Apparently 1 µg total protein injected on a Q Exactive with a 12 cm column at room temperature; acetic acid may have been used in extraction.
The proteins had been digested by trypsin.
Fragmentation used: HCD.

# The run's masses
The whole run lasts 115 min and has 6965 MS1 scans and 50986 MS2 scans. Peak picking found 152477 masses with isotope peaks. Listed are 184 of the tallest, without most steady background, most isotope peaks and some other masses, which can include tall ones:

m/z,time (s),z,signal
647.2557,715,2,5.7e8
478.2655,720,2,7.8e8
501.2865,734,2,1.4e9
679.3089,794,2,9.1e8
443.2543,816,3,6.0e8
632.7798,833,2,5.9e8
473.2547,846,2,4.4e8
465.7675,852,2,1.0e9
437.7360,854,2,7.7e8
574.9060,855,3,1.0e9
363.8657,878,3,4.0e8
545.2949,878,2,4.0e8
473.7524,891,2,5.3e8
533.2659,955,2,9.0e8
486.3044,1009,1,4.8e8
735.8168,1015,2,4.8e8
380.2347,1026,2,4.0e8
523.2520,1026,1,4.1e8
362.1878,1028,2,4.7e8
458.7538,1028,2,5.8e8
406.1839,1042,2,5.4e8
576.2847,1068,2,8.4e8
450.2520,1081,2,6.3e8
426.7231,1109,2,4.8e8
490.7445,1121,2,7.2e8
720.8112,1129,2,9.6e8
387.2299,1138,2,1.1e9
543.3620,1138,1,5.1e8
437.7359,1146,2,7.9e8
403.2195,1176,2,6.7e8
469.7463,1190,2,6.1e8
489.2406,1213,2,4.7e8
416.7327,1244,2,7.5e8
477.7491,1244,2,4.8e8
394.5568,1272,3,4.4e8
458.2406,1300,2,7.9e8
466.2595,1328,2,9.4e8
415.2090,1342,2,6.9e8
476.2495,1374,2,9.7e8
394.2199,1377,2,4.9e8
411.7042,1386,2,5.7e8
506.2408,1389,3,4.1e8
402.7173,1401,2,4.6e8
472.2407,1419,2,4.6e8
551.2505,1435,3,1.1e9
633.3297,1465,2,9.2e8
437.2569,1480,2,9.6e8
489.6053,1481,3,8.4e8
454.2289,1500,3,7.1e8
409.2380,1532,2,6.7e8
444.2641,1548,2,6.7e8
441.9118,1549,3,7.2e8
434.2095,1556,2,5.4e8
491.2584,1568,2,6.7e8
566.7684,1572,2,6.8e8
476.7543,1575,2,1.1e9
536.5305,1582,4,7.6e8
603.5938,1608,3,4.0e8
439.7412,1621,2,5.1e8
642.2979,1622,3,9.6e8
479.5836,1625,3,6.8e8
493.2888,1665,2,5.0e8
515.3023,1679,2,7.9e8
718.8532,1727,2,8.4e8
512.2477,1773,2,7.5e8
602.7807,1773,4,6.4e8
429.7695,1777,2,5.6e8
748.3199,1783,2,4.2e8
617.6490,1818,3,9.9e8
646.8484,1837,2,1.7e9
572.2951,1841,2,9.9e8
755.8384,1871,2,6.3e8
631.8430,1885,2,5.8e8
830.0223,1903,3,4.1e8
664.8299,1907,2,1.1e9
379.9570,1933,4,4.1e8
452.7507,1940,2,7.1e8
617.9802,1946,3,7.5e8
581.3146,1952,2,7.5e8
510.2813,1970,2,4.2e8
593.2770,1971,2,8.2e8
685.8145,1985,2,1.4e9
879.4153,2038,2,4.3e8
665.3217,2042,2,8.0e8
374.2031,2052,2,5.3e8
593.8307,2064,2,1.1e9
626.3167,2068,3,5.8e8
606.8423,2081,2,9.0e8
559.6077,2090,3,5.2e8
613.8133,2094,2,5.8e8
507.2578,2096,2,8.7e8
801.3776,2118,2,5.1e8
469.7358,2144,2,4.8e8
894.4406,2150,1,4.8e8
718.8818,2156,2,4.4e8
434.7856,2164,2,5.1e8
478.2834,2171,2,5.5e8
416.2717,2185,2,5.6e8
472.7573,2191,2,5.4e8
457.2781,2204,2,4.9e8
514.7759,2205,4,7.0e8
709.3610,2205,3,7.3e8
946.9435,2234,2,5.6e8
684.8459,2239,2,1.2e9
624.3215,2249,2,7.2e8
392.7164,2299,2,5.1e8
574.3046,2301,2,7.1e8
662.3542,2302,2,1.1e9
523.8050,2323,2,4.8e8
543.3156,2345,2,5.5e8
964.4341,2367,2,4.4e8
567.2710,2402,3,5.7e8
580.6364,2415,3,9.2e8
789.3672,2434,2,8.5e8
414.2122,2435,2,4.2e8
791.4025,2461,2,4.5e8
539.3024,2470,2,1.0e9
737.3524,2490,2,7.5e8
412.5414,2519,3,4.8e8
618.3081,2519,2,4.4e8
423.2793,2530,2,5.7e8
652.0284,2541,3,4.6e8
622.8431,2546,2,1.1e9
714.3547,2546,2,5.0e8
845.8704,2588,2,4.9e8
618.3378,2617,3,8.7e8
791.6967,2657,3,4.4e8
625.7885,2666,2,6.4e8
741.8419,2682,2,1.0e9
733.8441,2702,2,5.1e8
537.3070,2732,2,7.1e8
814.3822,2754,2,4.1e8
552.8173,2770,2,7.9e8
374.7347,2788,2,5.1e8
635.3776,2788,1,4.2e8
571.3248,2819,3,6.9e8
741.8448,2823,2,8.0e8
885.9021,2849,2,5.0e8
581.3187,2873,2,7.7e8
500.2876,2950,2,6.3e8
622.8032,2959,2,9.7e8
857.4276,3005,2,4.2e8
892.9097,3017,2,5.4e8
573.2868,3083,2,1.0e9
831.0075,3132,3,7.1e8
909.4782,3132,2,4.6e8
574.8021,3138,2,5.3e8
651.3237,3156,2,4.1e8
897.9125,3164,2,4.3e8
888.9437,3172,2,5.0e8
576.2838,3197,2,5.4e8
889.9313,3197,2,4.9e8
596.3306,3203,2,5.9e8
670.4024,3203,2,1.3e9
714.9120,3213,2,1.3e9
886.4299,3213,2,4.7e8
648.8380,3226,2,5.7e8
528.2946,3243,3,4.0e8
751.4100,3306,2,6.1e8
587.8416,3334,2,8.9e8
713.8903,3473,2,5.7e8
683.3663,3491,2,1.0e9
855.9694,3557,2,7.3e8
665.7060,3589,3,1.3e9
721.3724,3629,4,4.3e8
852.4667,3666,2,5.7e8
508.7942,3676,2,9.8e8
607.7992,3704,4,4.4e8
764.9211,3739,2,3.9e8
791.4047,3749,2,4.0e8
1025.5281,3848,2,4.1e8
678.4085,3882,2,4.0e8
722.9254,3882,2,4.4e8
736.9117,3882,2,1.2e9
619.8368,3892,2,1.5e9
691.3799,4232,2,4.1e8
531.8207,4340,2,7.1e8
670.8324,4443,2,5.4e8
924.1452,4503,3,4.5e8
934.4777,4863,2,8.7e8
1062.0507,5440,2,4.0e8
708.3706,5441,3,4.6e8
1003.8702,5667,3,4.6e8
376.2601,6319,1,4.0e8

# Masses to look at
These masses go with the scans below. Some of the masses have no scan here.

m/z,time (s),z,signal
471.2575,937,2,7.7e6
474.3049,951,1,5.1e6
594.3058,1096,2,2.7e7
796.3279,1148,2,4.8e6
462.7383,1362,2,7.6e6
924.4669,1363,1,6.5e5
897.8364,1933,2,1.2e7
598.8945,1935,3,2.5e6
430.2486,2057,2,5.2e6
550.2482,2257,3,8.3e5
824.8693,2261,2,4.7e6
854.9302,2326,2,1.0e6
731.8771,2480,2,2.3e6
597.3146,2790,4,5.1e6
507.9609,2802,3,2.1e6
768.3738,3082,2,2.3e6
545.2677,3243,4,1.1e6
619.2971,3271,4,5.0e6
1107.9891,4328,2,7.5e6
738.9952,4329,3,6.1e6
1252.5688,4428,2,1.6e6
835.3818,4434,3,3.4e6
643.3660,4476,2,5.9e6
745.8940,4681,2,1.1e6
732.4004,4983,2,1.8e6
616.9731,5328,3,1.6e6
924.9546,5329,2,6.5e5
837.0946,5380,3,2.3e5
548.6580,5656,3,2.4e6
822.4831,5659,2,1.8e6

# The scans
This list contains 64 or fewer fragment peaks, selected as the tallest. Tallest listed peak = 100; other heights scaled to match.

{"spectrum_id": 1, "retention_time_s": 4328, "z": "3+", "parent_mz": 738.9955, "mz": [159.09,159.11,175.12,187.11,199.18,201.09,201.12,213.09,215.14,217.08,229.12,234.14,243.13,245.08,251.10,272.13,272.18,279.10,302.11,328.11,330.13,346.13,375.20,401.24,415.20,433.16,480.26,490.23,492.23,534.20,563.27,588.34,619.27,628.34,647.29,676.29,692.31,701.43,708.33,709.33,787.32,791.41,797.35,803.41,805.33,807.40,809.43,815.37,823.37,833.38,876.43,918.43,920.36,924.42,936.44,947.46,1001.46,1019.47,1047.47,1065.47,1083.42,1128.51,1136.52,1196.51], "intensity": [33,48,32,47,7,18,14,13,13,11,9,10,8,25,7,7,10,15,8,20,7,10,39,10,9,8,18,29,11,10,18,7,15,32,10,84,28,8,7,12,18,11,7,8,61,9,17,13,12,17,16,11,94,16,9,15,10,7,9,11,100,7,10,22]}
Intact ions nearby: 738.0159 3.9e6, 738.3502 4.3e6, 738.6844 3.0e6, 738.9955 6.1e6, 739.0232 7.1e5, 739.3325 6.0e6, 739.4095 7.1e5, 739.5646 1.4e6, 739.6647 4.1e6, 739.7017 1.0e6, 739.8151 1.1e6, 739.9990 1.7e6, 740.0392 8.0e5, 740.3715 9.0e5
Fragment matches: Imm-W = 159.09, a2 = 159.11, y1 = 175.12, b2 = 187.11, AE internal = 201.09, LT internal = 215.14, ED-CO internal = 217.08, ED internal = 245.08, YD-CO internal = 251.10, YD internal = 279.10, TED-H2O internal = 328.11, TED internal = 346.13, y3 = 375.20, b4 = 401.24, DWL internal = 415.20, STED internal = 433.16, y4 = 490.23, y5 = 619.27, y6 = 676.29, y7-H2O = 787.32, y7 = 805.33, y8 = 920.36, b9-H2O = 1001.46, b9 = 1019.47, y9 = 1083.42, y10 = 1196.51
Sequence: SVLTSTEDWLYDEGEDAER [secure]
Probable second peptide in the scan: EELQHALDEAEAALEAEESK (3+, m/z 738.01): y2 = 234.14, y4 = 492.23, y5 = 563.27, y6 = 692.31, b6 = 708.33, y8 = 876.43, b8 = 936.44, y9 = 947.46, b10 = 1136.52

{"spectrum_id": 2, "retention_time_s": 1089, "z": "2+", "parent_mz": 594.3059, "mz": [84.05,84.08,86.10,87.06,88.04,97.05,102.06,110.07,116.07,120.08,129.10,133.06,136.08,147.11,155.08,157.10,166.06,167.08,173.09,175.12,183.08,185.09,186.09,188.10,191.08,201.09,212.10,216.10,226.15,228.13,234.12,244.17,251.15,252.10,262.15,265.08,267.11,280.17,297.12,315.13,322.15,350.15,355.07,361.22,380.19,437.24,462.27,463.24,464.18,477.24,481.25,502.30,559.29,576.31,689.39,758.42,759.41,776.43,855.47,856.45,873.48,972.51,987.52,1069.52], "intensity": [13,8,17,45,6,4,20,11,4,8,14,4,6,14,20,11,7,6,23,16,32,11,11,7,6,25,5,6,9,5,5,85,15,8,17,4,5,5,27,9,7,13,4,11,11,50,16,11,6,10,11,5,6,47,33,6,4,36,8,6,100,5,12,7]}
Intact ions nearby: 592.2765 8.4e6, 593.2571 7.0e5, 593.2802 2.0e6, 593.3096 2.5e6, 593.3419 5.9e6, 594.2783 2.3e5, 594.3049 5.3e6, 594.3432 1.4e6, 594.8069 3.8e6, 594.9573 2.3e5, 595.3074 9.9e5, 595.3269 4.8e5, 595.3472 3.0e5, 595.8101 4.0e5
Fragment matches: Imm-E-H2O = 84.05, Imm-L/I = 86.10, Imm-N = 87.06, a1 = 102.06, PS-CO internal = 157.10, PS-H2O internal = 167.08, a2 = 173.09, y1 = 175.12, b2-H2O = 183.08, PS internal = 185.09, AN internal = 186.09, NT-CO internal = 188.10, b2 = 201.09, NP internal = 212.10, NT internal = 216.10, LN internal = 228.13, y2 = 262.15, b3-H2O = 297.12, b3 = 315.13, y3 = 361.22, y8++ = 437.24, y4 = 462.27, y5-NH3 = 559.29, y5 = 576.31, y6 = 689.39, y7-H2O = 758.42, y7-NH3 = 759.41, y7 = 776.43, y8-H2O = 855.47, y8-NH3 = 856.45, y8 = 873.48, y9 = 987.52
Sequence: EANPSLNTVSR [secure]

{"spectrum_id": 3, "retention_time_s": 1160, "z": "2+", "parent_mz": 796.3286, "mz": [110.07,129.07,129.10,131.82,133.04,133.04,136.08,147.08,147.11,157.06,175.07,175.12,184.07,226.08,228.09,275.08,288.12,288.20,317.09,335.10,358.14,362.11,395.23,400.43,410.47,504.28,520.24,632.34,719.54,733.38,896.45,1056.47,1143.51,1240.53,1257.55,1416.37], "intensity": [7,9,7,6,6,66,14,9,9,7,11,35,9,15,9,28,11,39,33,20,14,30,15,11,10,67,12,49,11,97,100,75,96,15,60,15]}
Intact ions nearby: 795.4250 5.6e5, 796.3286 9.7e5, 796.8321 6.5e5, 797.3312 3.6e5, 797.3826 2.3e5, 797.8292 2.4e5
Fragment matches: Imm-C(cam) = 133.04, Imm-Y = 136.08, a2 = 147.08, b2-H2O = 157.06, b2 = 175.07, y1 = 175.12, C[Carbamidomethyl]N internal = 275.08, y2 = 288.20, b3-H2O = 317.09, b3 = 335.10, SC[Carbamidomethyl]N internal = 362.11, y4 = 504.28, y5 = 632.34, y6 = 733.38, y7 = 896.45, y8 = 1056.47, y9 = 1143.51, y10-NH3 = 1240.53, y10 = 1257.55
Sequence: SSC[Carbamidomethyl]NSC[Carbamidomethyl]YTQSELR [secure]

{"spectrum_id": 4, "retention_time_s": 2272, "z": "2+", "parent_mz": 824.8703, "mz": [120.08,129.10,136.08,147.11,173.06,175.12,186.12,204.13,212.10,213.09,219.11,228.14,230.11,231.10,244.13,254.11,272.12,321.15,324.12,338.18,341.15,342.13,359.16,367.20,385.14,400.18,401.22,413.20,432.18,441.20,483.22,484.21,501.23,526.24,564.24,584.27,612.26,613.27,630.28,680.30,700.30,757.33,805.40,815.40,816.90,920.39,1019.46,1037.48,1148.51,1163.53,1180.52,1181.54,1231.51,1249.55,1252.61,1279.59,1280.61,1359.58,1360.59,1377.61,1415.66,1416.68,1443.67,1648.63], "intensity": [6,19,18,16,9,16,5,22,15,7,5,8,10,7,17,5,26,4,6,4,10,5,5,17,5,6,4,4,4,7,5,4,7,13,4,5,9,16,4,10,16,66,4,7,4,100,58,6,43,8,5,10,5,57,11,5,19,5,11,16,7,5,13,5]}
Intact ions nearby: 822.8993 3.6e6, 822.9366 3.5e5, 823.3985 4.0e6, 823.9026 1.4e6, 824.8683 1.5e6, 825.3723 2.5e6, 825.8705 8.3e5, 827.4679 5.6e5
Fragment matches: Imm-Y = 136.08, b2 = 173.06, y1 = 175.12, QT-H2O internal = 212.10, TE-H2O internal = 213.09, VQ internal = 228.14, QT internal = 230.11, TE internal = 231.10, a3 = 244.13, b3-H2O = 254.11, b3 = 272.12, y2-NH3 = 321.15, y2 = 338.18, QTE-H2O internal = 341.15, QTE internal = 359.16, b4 = 400.18, b5-H2O = 483.22, b5-NH3 = 484.21, b5 = 501.23, y4 = 526.24, b6-H2O = 612.26, y5 = 613.27, b6 = 630.28, y12-H2O++ = 680.30, y6 = 700.30, y7 = 757.33, y8 = 920.39, y9 = 1019.46, y10 = 1148.51, b12 = 1180.52, y11 = 1249.55, y12-NH3 = 1360.59, y12 = 1377.61
Sequence: DGVQTEVYGSSGMYR [secure]

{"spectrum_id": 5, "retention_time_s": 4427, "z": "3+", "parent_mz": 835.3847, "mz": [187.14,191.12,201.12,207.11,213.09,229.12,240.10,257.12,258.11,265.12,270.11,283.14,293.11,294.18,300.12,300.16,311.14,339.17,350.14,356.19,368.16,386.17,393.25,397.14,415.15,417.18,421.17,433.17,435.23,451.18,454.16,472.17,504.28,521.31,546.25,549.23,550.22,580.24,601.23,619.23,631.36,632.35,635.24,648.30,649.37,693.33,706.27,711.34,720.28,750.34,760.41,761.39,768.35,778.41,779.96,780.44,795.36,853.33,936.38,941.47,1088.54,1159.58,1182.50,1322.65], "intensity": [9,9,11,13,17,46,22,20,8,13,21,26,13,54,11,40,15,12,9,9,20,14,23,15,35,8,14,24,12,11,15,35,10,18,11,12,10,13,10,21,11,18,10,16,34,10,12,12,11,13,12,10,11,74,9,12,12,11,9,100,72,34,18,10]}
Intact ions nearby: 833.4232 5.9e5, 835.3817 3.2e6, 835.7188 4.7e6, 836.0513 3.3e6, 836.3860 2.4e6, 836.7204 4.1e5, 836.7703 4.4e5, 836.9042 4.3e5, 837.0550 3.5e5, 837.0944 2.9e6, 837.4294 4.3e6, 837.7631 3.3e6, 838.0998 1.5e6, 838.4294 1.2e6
Fragment matches: a2 = 201.12, PD internal = 213.09, b2 = 229.12, EQ-H2O internal = 240.10, QQ internal = 257.12, EQ internal = 258.11, YT internal = 265.12, GPD internal = 270.11, FY-CO internal = 283.14, YE internal = 293.11, y2 = 294.18, PDS internal = 300.12, b3 = 300.16, FY internal = 311.14, DAY internal = 350.14, EQQ-H2O internal = 368.16, EQQ internal = 386.17, y3 = 393.25, PDSD internal = 415.15, FGPD internal = 417.18, YEQ internal = 421.17, DAYT internal = 451.18, y4-NH3 = 504.28, y4 = 521.31, b5-H2O = 546.25, YEQQ internal = 549.23, y5-NH3 = 632.35, y5 = 649.37, b6-H2O = 693.33, b6 = 711.34, b7-H2O = 750.34, y6-H2O = 760.41, y6-NH3 = 761.39, b7 = 768.35, y6 = 778.41, y7 = 941.47, y8 = 1088.54, y9 = 1159.58, b11 = 1182.50, y10 = 1322.65
Sequence: IDAYTFGPDSDYAFYEQQVFK [secure]

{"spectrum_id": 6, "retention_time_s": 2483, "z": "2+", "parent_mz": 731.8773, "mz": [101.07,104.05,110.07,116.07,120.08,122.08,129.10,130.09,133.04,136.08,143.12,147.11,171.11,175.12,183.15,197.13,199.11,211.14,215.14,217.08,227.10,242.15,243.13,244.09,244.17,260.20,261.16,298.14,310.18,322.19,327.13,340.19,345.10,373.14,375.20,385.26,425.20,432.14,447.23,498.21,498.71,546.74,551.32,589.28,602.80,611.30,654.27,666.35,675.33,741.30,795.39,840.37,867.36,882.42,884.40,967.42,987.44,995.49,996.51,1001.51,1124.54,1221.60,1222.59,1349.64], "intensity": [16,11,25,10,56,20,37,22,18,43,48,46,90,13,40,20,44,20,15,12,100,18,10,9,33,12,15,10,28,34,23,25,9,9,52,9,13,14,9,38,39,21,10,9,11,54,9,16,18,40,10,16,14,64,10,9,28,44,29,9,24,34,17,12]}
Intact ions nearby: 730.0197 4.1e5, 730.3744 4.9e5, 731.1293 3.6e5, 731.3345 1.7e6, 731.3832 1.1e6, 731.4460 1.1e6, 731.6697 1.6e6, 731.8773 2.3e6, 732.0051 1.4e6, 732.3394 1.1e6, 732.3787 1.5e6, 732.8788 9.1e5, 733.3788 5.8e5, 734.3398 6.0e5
Fragment matches: Imm-Q = 101.07, y1-H2O = 129.10, y1-NH3 = 130.09, Imm-Y = 136.08, a2 = 143.12, y1 = 147.11, b2 = 171.11, b3 = 242.15, y2 = 260.20, APE internal = 298.14, PEI internal = 340.19, EDQ internal = 373.14, y4 = 551.32, y10-NH3++ = 602.80, y10++ = 611.30, y5 = 666.35, y12++ = 675.33, y6 = 795.39, y7 = 882.42, y9 = 1124.54, y10 = 1221.60
Sequence: IGAPEISEDQYIK [secure]

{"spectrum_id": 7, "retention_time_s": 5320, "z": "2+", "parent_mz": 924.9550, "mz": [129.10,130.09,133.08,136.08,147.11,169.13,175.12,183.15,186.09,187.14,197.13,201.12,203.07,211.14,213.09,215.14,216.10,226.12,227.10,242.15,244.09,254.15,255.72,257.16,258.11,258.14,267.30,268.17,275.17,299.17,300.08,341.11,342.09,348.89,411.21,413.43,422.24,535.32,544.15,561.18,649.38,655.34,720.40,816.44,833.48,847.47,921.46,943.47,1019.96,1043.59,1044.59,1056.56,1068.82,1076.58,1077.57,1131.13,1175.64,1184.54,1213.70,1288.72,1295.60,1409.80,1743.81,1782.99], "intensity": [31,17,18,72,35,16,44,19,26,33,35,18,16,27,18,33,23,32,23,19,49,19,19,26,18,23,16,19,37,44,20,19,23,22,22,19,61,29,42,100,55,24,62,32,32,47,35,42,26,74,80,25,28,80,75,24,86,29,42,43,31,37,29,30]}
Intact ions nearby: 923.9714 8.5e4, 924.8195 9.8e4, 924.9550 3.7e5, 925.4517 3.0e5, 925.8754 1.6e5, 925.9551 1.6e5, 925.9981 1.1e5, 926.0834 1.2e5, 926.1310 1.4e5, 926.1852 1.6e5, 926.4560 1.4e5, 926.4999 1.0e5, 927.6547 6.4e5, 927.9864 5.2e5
Fragment matches: y1-H2O = 129.10, y1-NH3 = 130.09, y1 = 147.11, b2 = 203.07, y2-NH3 = 258.14, y2 = 275.17, IAN internal = 299.17, b3-H2O = 300.08, y3 = 422.24, y4 = 535.32, b5-NH3 = 544.15, b5 = 561.18, y5 = 649.38, y6 = 720.40, y7 = 833.48, y9 = 1076.58, y10 = 1175.64, y11 = 1288.72
Sequence: DSDNELVDQIANLFQK [secure]

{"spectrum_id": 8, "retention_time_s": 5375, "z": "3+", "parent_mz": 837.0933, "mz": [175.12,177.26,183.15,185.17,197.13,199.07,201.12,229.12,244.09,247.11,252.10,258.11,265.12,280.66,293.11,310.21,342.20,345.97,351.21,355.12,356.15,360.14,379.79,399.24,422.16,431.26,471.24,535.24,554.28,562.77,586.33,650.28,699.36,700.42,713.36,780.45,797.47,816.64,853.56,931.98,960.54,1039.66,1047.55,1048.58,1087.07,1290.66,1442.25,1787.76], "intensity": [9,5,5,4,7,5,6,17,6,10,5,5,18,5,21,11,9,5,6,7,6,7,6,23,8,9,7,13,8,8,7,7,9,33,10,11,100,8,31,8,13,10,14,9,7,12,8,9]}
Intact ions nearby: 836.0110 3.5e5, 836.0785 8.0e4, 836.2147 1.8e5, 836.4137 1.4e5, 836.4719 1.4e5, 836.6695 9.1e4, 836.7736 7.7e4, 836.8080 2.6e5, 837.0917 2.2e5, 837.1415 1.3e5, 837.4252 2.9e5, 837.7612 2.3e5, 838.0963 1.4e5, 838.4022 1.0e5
Fragment matches: y1 = 175.12, EN internal = 244.09, a2 = 265.12, b2 = 293.11, y6-NH3++ = 342.20, TEE internal = 360.14, y7++ = 399.24, b3 = 422.16, b4 = 535.24, y5-NH3 = 586.33, y6 = 700.42, y7-NH3 = 780.45, y7 = 797.47, y8 = 960.54, y11 = 1290.66
Sequence: YEELIDLLTEENSYPPAMILR [probable]
Probable second peptide in the scan: VELESLLQDEQIASVPVLILGNK (3+, m/z 836.47): b2 = 229.12, y4 = 431.26, b4 = 471.24, y8 = 853.56, y10 = 1039.66

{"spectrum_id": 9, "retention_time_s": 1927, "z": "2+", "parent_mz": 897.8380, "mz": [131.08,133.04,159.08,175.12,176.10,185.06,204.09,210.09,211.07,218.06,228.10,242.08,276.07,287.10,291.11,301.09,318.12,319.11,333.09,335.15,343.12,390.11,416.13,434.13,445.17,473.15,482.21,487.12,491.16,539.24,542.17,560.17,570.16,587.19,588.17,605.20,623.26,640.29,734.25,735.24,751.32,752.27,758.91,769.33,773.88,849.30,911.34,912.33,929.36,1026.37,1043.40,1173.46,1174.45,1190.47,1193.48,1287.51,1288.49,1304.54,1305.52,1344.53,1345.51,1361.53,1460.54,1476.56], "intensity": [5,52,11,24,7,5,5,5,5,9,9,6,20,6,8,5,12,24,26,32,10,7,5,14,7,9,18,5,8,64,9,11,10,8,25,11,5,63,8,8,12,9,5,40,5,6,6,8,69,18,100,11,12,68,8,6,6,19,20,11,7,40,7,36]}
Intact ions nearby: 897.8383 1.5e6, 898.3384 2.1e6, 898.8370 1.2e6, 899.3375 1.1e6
Fragment matches: a2 = 131.08, Imm-C(cam) = 133.04, b2 = 159.08, y1 = 175.12, GC[Carbamidomethyl] internal = 218.06, C[Carbamidomethyl]D internal = 276.07, DGN internal = 287.10, a3 = 291.11, b3-H2O = 301.09, y2-NH3 = 318.12, b3 = 319.11, GC[Carbamidomethyl]D internal = 333.09, y2 = 335.15, GC[Carbamidomethyl]DG internal = 390.11, b4-H2O = 416.13, b4 = 434.13, b5-H2O = 473.15, y3 = 482.21, b5 = 491.16, y4 = 539.24, b6-H2O = 587.19, b6-NH3 = 588.17, b6 = 605.20, y5-NH3 = 623.26, y5 = 640.29, b7-H2O = 734.25, b7-NH3 = 735.24, y6-H2O = 751.32, b7 = 752.27, y6 = 769.33, b8-NH3 = 849.30, y7-H2O = 911.34, y7-NH3 = 912.33, y7 = 929.36, y8-NH3 = 1026.37, y8 = 1043.40, y9-NH3 = 1173.46, y9-NH3 M+1 = 1174.45, y9 = 1190.47, y10 = 1304.54, y11-NH3 = 1344.53, y11 = 1361.53, b13 = 1460.54, y12 = 1476.56
Sequence: TGC[Carbamidomethyl]DGNFNC[Carbamidomethyl]ETGFC[Carbamidomethyl]R [secure]

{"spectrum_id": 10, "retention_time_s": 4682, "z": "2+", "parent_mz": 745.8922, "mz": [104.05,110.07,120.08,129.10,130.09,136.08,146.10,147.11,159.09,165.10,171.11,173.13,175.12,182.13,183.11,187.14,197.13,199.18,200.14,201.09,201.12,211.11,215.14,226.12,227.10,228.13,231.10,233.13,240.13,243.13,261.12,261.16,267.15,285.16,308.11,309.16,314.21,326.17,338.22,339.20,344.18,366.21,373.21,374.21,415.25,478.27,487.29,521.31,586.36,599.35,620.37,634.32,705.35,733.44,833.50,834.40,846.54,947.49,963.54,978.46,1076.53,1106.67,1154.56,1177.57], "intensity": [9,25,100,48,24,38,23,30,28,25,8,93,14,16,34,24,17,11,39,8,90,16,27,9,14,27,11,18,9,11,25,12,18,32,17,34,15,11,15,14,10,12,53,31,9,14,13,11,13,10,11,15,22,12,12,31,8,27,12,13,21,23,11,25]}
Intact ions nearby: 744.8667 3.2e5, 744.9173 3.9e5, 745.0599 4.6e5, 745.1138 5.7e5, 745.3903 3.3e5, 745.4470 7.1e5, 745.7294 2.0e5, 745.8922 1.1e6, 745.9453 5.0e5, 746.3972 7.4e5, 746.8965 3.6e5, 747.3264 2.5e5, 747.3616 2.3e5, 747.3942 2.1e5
Fragment matches: Imm-F = 120.08, y1-H2O = 129.10, y1-NH3 = 130.09, y1 = 147.11, a2 = 173.13, b2-H2O = 183.11, LT-CO internal = 187.14, LT-H2O internal = 197.13, EA internal = 201.09, b2 = 201.12, LT internal = 215.14, PE internal = 227.10, TE internal = 231.10, EL internal = 243.13, b3 = 314.21, y6-H2O++ = 344.18, y3 = 373.21, b4 = 415.25, y5 = 634.32, y6 = 705.35, y7 = 834.40, y8 = 947.49, y9 = 1076.53, y10 = 1177.57
Sequence: SLLTELEAFNPEK [secure]

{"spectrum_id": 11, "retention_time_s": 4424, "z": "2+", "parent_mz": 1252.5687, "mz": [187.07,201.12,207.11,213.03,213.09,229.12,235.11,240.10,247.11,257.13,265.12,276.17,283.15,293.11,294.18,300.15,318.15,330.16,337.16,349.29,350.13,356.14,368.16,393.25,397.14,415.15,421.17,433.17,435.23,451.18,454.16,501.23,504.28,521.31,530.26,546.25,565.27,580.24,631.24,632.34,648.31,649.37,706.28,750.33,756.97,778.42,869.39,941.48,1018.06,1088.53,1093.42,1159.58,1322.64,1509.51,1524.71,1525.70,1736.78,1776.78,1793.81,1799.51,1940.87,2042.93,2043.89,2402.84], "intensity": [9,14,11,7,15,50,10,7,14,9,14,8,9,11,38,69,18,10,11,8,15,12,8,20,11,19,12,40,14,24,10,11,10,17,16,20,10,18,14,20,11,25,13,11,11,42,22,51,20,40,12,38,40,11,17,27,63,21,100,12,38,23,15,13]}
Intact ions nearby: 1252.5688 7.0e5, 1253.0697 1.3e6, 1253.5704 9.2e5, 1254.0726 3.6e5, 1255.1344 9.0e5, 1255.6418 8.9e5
Same neutral mass as scan 5, in a different charge state and at about the same time. The peaks in common include that scan's y3, y4, y5, y6, y7, y8, y9 and y10.
Fragment matches: DA internal = 187.07, a2 = 201.12, AY-CO internal = 207.11, PD internal = 213.09, b2 = 229.12, AY internal = 235.11, YT-H2O internal = 247.11, QQ internal = 257.13, YT internal = 265.12, y2-H2O = 276.17, YE internal = 293.11, y2 = 294.18, b3 = 300.15, DAY internal = 350.13, y3 = 393.25, YEQ internal = 421.17, DAYT internal = 451.18, y4-NH3 = 504.28, y4 = 521.31, b5-H2O = 546.25, y5-NH3 = 632.34, y5 = 649.37, y6 = 778.42, y7 = 941.48, y8 = 1088.53, y9 = 1159.58, y10 = 1322.64, y12 = 1524.71, y14 = 1736.78, y15-NH3 = 1776.78, y15 = 1793.81, y16 = 1940.87
Sequence: IDAYTFGPDSDYAFYEQQVFK [secure]

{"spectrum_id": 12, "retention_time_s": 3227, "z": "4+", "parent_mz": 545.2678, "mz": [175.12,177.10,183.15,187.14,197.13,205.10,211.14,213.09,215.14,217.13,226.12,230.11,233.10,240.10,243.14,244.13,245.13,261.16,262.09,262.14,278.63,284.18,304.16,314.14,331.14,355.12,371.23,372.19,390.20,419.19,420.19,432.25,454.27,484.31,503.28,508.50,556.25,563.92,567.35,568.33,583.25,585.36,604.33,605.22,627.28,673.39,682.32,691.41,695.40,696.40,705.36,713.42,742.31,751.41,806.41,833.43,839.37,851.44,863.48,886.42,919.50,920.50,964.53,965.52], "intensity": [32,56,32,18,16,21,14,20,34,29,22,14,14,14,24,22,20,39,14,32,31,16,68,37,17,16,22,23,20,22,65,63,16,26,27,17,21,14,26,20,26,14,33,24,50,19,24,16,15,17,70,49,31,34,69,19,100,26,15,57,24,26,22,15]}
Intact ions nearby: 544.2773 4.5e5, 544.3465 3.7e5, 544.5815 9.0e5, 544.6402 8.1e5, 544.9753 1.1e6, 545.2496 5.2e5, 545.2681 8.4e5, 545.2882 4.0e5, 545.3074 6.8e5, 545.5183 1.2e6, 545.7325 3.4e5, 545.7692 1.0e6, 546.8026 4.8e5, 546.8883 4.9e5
Fragment matches: y1 = 175.12, a2 = 217.13, b2 = 245.13, y4++ = 278.63, y2 = 304.16, y5++ = 314.14, y3 = 419.19, y7++ = 420.19, y17++++ = 508.50, y4 = 556.25, y5 = 627.28, y6 = 742.31, y7 = 839.37
Sequence: FPLSVRPFYTMPDAHDER [probable]
Probable second peptide in the scan: KIEITQLTC[Carbamidomethyl]LGLDK (3+, m/z 544.64): y2 = 262.14, b3 = 371.23, y4 = 432.25, b4 = 484.31, b5 = 585.36, y6 = 705.36, b6 = 713.42, y7 = 806.41, y8 = 919.50

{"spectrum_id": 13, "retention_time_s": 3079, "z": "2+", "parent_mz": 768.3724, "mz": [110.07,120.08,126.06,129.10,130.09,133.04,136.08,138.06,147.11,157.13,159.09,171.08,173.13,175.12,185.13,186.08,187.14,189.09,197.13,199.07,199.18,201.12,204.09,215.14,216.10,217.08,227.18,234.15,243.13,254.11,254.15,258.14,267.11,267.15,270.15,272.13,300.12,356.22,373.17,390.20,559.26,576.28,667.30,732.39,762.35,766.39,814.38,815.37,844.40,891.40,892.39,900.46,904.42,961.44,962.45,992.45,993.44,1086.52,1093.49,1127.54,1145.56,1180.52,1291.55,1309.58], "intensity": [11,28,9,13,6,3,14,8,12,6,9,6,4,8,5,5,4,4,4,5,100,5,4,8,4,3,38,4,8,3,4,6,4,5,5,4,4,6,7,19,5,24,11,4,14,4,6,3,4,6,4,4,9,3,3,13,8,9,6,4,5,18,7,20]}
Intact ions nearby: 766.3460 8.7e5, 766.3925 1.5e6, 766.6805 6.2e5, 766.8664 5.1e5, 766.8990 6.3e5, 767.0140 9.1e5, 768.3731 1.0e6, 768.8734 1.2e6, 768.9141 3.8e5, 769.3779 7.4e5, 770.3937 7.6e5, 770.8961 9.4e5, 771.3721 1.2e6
Fragment matches: y1-H2O = 129.10, y1-NH3 = 130.09, y1 = 147.11, Imm-W = 159.09, ST-H2O internal = 171.08, ST internal = 189.09, ES-H2O internal = 199.07, a2 = 199.18, IE-CO internal = 215.14, ES internal = 217.08, b2 = 227.18, IE internal = 243.13, y2-H2O = 258.14, b3 = 356.22, y3-NH3 = 373.17, y3 = 390.20, y4-NH3 = 559.26, y4 = 576.28, y5 = 762.35, y6 = 891.40, y7 = 992.45, y8 = 1093.49, y9 = 1180.52, y10-H2O = 1291.55, y10 = 1309.58
Sequence: LIESTTEWWNEK [secure]

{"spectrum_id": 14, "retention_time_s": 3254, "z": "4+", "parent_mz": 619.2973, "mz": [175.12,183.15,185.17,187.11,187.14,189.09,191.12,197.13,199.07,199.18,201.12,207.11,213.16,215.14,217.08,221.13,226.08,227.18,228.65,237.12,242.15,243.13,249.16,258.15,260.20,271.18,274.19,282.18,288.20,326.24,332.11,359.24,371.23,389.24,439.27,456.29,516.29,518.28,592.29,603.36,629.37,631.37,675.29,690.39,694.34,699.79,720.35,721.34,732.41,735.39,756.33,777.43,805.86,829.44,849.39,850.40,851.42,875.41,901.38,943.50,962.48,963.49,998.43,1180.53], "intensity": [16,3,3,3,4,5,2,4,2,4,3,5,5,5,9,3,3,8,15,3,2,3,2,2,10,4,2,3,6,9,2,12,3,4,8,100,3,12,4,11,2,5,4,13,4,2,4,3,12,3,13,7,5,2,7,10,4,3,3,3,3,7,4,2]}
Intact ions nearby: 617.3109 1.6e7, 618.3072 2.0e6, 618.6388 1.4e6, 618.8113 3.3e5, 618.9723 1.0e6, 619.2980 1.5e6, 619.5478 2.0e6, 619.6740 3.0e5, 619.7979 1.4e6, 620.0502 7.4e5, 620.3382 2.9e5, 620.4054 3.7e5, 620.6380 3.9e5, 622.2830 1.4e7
Fragment matches: y1 = 175.12, y2-NH3 = 271.18, y2 = 288.20, b12++ = 756.33, y13++ = 849.39, y7 = 962.48, y7 M+1 = 963.49, y18++ = 1180.53
Sequence: LHIC[Carbamidomethyl]DHFTRGNC[Carbamidomethyl]RFPNC[Carbamidomethyl]LR isolated at M+1 [outside chance]

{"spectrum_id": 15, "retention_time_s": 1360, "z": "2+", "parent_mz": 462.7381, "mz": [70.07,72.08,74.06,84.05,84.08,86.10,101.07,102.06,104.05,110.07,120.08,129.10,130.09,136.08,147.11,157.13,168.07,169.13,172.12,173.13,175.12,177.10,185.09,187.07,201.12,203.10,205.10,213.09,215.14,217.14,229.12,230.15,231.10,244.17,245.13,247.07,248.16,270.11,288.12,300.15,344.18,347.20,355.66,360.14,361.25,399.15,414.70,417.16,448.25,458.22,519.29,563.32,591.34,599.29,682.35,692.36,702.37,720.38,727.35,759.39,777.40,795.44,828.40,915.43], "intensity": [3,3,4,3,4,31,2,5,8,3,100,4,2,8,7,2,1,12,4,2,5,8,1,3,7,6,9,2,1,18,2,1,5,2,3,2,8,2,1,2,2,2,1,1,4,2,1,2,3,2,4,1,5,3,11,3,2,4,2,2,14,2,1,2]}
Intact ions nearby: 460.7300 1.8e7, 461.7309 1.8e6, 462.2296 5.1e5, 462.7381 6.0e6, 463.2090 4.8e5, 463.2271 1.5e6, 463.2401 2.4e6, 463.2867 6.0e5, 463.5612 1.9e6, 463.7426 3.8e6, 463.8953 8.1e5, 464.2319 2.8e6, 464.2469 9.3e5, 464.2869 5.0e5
Fragment matches: Imm-T = 74.06, Imm-E-H2O = 84.05, Imm-K-NH3 = 84.08, Imm-L/I = 86.10, Imm-E = 102.06, Imm-F = 120.08, y1-H2O = 129.10, y1-NH3 = 130.09, y1 = 147.11, a2 = 177.10, GE internal = 187.07, ET-CO internal = 203.10, b2 = 205.10, ET-H2O internal = 213.09, LT internal = 215.14, y2-H2O = 230.15, ET internal = 231.10, y2 = 248.16, GET-H2O internal = 270.11, GET internal = 288.12, TEL internal = 344.18, y3 = 361.25, GETE internal = 417.16, y5 = 591.34, y6-H2O = 702.37, y6 = 720.38, y7-H2O = 759.39, y7 = 777.40
Sequence: FGETELTK [secure]

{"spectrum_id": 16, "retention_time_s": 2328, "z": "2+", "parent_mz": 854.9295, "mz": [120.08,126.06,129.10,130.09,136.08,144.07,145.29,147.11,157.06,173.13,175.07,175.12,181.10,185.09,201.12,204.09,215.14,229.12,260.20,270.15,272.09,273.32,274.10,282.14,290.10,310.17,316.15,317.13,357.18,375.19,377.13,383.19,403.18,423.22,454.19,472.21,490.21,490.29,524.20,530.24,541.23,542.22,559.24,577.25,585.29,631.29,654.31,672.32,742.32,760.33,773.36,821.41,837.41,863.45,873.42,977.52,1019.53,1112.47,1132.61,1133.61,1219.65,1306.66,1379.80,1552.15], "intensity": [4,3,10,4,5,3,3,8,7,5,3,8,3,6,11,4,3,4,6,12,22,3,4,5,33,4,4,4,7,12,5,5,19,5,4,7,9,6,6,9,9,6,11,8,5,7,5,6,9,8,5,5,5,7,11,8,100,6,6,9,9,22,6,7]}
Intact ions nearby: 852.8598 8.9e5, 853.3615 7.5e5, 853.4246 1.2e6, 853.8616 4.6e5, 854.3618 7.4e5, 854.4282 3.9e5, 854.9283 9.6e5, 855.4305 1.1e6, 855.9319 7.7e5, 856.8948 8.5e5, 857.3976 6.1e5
Fragment matches: y1-H2O = 129.10, y1-NH3 = 130.09, y1 = 147.11, b2-H2O = 157.06, IS-CO internal = 173.13, b2 = 175.07, IS internal = 201.12, DI internal = 229.12, y2 = 260.20, b3-H2O = 272.09, b3 = 290.10, SDI internal = 316.15, a4 = 375.19, b4 = 403.18, b5-H2O = 472.21, b5 = 490.21, y4 = 490.29, PTTTE internal = 530.24, b6-H2O = 559.24, b6 = 577.25, PTTTET internal = 631.29, b7-H2O = 672.32, y7 = 821.41, y9 = 1019.53, y10 = 1132.61, y11 = 1219.65, y12 = 1306.66
Sequence: SSDISSIPTTTETEIK [secure]

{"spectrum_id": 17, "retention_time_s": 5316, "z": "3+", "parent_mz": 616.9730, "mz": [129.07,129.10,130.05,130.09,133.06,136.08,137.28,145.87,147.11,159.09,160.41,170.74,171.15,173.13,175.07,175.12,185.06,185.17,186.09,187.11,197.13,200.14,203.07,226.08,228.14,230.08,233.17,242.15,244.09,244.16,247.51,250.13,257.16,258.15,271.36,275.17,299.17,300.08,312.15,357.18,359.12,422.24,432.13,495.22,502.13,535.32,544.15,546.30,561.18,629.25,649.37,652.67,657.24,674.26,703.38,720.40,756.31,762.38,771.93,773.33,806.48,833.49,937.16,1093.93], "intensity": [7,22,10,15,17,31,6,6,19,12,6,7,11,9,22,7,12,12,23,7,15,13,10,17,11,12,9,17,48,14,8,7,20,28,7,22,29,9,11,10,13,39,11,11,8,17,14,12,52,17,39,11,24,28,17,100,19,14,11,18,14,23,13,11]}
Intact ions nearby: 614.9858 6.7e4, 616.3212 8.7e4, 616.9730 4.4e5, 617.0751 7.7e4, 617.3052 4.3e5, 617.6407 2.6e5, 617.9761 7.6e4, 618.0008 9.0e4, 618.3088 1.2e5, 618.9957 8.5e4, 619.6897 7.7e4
Same neutral mass as scan 7, at another charge and at about the same time. Recurring here: that scan's b5, y1, y2, y3, y4, y5, y6 and y7.
Fragment matches: y1-H2O = 129.10, y1-NH3 = 130.09, y1 = 147.11, a2 = 175.07, b2-H2O = 185.06, AN internal = 186.09, NL-CO internal = 200.14, b2 = 203.07, NE-H2O internal = 226.08, NL internal = 228.14, DN internal = 230.08, QI internal = 242.15, NE internal = 244.09, y2-H2O = 257.16, y2-NH3 = 258.15, y2 = 275.17, IAN internal = 299.17, b3-H2O = 300.08, NEL internal = 357.18, DNE internal = 359.12, y3 = 422.24, b4 = 432.13, y4 = 535.32, b5-NH3 = 544.15, b5 = 561.18, y5 = 649.37, b6-NH3 = 657.24, b6 = 674.26, y6-NH3 = 703.38, y6 = 720.40, b7-NH3 = 756.31, b7 = 773.33, y7 = 833.49
Sequence: DSDNELVDQIANLFQK [secure]

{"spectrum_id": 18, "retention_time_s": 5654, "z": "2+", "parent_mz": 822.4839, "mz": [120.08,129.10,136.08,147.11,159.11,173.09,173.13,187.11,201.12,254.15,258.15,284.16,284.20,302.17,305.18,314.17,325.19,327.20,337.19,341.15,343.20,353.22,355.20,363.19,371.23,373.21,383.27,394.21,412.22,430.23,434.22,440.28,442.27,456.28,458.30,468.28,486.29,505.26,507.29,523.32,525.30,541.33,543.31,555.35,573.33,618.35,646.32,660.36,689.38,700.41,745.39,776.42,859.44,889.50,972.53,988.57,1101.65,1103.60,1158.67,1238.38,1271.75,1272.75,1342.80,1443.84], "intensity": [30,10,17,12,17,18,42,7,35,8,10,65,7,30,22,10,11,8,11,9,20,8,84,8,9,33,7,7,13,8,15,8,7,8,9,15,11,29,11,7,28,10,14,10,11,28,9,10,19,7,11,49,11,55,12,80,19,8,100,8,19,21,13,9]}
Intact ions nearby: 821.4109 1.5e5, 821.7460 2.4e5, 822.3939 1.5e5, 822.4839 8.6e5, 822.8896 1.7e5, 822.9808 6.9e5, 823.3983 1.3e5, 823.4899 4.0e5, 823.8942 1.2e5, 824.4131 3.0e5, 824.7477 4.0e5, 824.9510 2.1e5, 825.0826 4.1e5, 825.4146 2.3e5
Fragment matches: y1-H2O = 129.10, y1 = 147.11, TA internal = 173.09, a2 = 173.13, b2 = 201.12, b3-H2O = 284.16, LGI internal = 284.20, b3 = 302.17, y3 = 305.18, LAE internal = 314.17, TALG internal = 343.20, b4-H2O = 355.20, VISA internal = 371.23, b4 = 373.21, LGIV internal = 383.27, y4 = 434.22, a5 = 458.30, b5-H2O = 468.28, b5 = 486.29, y5 = 505.26, b6-H2O = 525.30, b6 = 543.31, y6 = 618.35, y7 = 689.38, y8 = 776.42, y9 = 889.50, y10 = 988.57, y11 = 1101.65, y12 = 1158.67, y13 = 1271.75, y13 M+1 = 1272.75, y14 = 1342.80, y15 = 1443.84
Sequence: SLTALGIVISALAEGTK [secure]

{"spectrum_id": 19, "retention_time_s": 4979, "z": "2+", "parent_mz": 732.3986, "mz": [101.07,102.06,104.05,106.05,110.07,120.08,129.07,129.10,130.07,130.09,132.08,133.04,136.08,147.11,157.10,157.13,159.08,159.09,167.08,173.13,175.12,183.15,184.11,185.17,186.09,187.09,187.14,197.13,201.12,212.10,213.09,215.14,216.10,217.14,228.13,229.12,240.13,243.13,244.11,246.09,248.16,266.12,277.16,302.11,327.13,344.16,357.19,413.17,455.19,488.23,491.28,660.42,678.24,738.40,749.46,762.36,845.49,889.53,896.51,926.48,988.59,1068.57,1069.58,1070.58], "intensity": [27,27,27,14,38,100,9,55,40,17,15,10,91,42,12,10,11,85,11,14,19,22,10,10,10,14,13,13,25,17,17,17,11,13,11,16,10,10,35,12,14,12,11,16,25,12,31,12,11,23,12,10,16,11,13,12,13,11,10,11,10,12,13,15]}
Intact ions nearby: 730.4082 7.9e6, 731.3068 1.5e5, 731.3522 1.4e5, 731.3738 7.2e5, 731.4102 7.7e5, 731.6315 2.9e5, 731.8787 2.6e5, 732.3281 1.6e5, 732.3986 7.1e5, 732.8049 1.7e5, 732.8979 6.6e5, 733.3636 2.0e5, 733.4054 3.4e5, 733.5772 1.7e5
Fragment matches: Imm-Q = 101.07, Imm-F = 120.08, y1-H2O = 129.10, y1-NH3 = 130.09, y1 = 147.11, a2 = 184.11, b2 = 212.10, y2 = 248.16, b3 = 327.13, b4 = 455.19, y7 = 749.46, y8 = 896.51
Sequence: PNDQLFGFLAITK [favoured]

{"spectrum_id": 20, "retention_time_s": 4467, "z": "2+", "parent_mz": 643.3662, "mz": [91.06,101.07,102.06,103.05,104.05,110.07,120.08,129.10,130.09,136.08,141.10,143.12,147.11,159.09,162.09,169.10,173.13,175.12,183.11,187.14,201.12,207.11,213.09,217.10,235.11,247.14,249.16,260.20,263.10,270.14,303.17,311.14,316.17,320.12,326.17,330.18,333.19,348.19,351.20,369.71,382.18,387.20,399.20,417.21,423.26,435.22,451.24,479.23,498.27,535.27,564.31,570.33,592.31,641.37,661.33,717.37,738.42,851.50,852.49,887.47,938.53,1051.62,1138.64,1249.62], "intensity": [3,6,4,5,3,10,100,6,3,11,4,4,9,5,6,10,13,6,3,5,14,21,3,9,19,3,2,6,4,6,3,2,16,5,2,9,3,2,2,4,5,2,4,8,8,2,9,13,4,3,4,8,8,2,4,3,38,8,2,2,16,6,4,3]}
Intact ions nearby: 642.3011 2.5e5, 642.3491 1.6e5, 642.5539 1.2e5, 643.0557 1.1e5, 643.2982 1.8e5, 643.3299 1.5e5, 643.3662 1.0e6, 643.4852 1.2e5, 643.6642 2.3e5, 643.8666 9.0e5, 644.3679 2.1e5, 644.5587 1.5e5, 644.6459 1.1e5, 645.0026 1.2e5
Fragment matches: Imm-F = 120.08, y1-H2O = 129.10, y1-NH3 = 130.09, Imm-Y = 136.08, PA-CO internal = 141.10, y1 = 147.11, PA internal = 169.10, SI-CO internal = 173.13, SI-H2O internal = 183.11, SI internal = 201.12, a2 = 207.11, b2-H2O = 217.10, b2 = 235.11, y2 = 260.20, FY internal = 311.14, PAF internal = 316.17, b3-H2O = 330.18, b3 = 348.19, y6++ = 369.71, AFY internal = 382.18, b4-H2O = 417.21, y3 = 423.26, b4 = 435.22, PAFY internal = 479.23, y4 = 570.33, PAFYL internal = 592.31, y5 = 641.37, y6 = 738.42, y7 = 851.50, y8 = 938.53, y9 = 1051.62, y10 = 1138.64
Sequence: FSISLPAFYLK [secure]

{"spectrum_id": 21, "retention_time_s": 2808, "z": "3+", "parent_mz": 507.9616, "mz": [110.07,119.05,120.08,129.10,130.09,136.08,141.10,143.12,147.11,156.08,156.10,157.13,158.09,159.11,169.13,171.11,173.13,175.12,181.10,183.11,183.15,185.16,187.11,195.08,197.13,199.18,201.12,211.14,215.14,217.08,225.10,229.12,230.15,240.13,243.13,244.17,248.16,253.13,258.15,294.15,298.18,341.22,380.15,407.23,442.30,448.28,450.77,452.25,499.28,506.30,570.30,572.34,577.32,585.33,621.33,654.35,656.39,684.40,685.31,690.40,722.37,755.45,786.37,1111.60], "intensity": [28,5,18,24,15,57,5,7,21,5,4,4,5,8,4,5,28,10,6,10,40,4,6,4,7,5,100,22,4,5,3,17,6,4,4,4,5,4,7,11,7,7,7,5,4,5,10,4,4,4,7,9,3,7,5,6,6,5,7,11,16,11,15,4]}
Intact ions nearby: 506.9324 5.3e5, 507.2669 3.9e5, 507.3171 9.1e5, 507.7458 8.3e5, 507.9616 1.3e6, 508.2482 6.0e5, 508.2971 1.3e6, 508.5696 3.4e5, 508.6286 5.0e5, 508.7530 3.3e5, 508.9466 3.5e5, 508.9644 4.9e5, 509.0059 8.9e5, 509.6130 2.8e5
Fragment matches: Imm-H = 110.07, y1-H2O = 129.10, y1-NH3 = 130.09, y1 = 147.11, a2 = 183.15, b2 = 211.14, y2-H2O = 230.15, SLG-H2O internal = 240.13, y2 = 248.16, SLG internal = 258.15, b3 = 298.18, y4 = 448.28, y5 = 585.33, b7 = 654.35, y6 = 684.40, y7 = 755.45
Sequence: PLSLGADIAVHSITK [secure]

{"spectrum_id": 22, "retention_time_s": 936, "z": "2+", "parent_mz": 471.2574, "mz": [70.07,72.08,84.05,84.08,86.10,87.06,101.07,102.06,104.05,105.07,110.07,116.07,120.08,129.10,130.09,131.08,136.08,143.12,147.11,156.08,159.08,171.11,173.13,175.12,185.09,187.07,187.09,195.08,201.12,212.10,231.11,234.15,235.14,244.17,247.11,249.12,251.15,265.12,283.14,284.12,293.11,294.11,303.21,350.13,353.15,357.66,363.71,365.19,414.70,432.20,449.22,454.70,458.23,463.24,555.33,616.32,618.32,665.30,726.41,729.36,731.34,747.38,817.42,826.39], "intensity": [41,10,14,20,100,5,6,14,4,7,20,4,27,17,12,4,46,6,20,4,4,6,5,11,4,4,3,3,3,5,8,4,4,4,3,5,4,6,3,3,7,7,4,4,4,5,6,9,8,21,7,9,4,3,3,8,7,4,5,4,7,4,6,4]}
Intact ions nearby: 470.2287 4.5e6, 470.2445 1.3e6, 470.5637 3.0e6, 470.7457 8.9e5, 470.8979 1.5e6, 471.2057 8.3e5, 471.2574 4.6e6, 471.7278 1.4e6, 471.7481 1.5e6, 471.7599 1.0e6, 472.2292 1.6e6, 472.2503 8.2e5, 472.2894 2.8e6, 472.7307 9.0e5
Fragment matches: none
Sequence: unidentified

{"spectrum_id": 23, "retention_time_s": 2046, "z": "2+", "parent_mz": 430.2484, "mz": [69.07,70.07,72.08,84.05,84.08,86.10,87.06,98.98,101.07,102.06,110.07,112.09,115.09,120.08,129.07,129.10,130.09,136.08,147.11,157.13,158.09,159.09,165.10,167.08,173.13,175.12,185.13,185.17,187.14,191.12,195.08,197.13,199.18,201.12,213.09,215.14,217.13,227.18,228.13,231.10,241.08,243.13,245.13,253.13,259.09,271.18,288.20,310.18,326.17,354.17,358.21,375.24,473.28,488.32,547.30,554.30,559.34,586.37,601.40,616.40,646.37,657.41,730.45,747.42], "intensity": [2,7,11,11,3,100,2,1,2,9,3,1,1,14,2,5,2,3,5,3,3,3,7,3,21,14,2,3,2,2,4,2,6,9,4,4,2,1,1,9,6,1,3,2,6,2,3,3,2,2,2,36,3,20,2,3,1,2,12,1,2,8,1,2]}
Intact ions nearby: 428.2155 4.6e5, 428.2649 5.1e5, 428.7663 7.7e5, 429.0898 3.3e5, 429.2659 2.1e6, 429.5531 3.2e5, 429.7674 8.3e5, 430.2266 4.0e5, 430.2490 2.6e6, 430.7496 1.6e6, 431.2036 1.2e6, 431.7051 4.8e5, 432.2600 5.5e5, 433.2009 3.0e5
Fragment matches: Imm-E-H2O = 84.05, Imm-L/I = 86.10, a1 = 102.06, Imm-R-NH3 = 112.09, y1-NH3 = 158.09, IS-CO internal = 173.13, y1 = 175.12, LI-CO internal = 199.18, IS internal = 201.12, EL-CO internal = 215.14, LI internal = 227.18, a2 = 231.10, b2-H2O = 241.08, EL internal = 243.13, b2 = 259.09, y2-NH3 = 271.18, y2 = 288.20, b3-H2O = 354.17, y3-NH3 = 358.21, y3 = 375.24, y4 = 488.32, y5 = 601.40, y6 = 730.45
Sequence: EELISIR [secure]

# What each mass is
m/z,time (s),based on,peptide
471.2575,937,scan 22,unassigned
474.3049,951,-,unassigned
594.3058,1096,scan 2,EANPSLNTVSR
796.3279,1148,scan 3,SSC[Carbamidomethyl]NSC[Carbamidomethyl]YTQSELR
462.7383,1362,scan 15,FGETELTK
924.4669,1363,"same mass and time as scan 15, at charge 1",FGETELTK
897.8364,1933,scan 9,TGC[Carbamidomethyl]DGNFNC[Carbamidomethyl]ETGFC[Carbamidomethyl]R
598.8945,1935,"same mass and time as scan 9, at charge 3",TGC[Carbamidomethyl]DGNFNC[Carbamidomethyl]ETGFC[Carbamidomethyl]R
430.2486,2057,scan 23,EELISIR
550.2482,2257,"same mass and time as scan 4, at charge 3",DGVQTEVYGSSGMYR
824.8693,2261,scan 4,DGVQTEVYGSSGMYR
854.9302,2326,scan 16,SSDISSIPTTTETEIK
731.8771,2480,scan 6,IGAPEISEDQYIK
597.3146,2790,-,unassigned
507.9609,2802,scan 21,PLSLGADIAVHSITK
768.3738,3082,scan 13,LIESTTEWWNEK
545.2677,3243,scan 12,FPLSVRPFYTMPDAHDER
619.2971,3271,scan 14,LHIC[Carbamidomethyl]DHFTRGNC[Carbamidomethyl]RFPNC[Carbamidomethyl]LR isolated at M+1 (only a guess)
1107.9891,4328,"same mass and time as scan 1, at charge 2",SVLTSTEDWLYDEGEDAER
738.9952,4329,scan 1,SVLTSTEDWLYDEGEDAER
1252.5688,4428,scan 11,IDAYTFGPDSDYAFYEQQVFK
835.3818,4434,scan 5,IDAYTFGPDSDYAFYEQQVFK
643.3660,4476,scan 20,FSISLPAFYLK
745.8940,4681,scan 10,SLLTELEAFNPEK
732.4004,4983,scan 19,PNDQLFGFLAITK (uncertain)
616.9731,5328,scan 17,DSDNELVDQIANLFQK
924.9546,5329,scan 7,DSDNELVDQIANLFQK
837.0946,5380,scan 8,YEELIDLLTEENSYPPAMILR
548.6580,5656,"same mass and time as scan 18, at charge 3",SLTALGIVISALAEGTK
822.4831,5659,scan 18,SLTALGIVISALAEGTK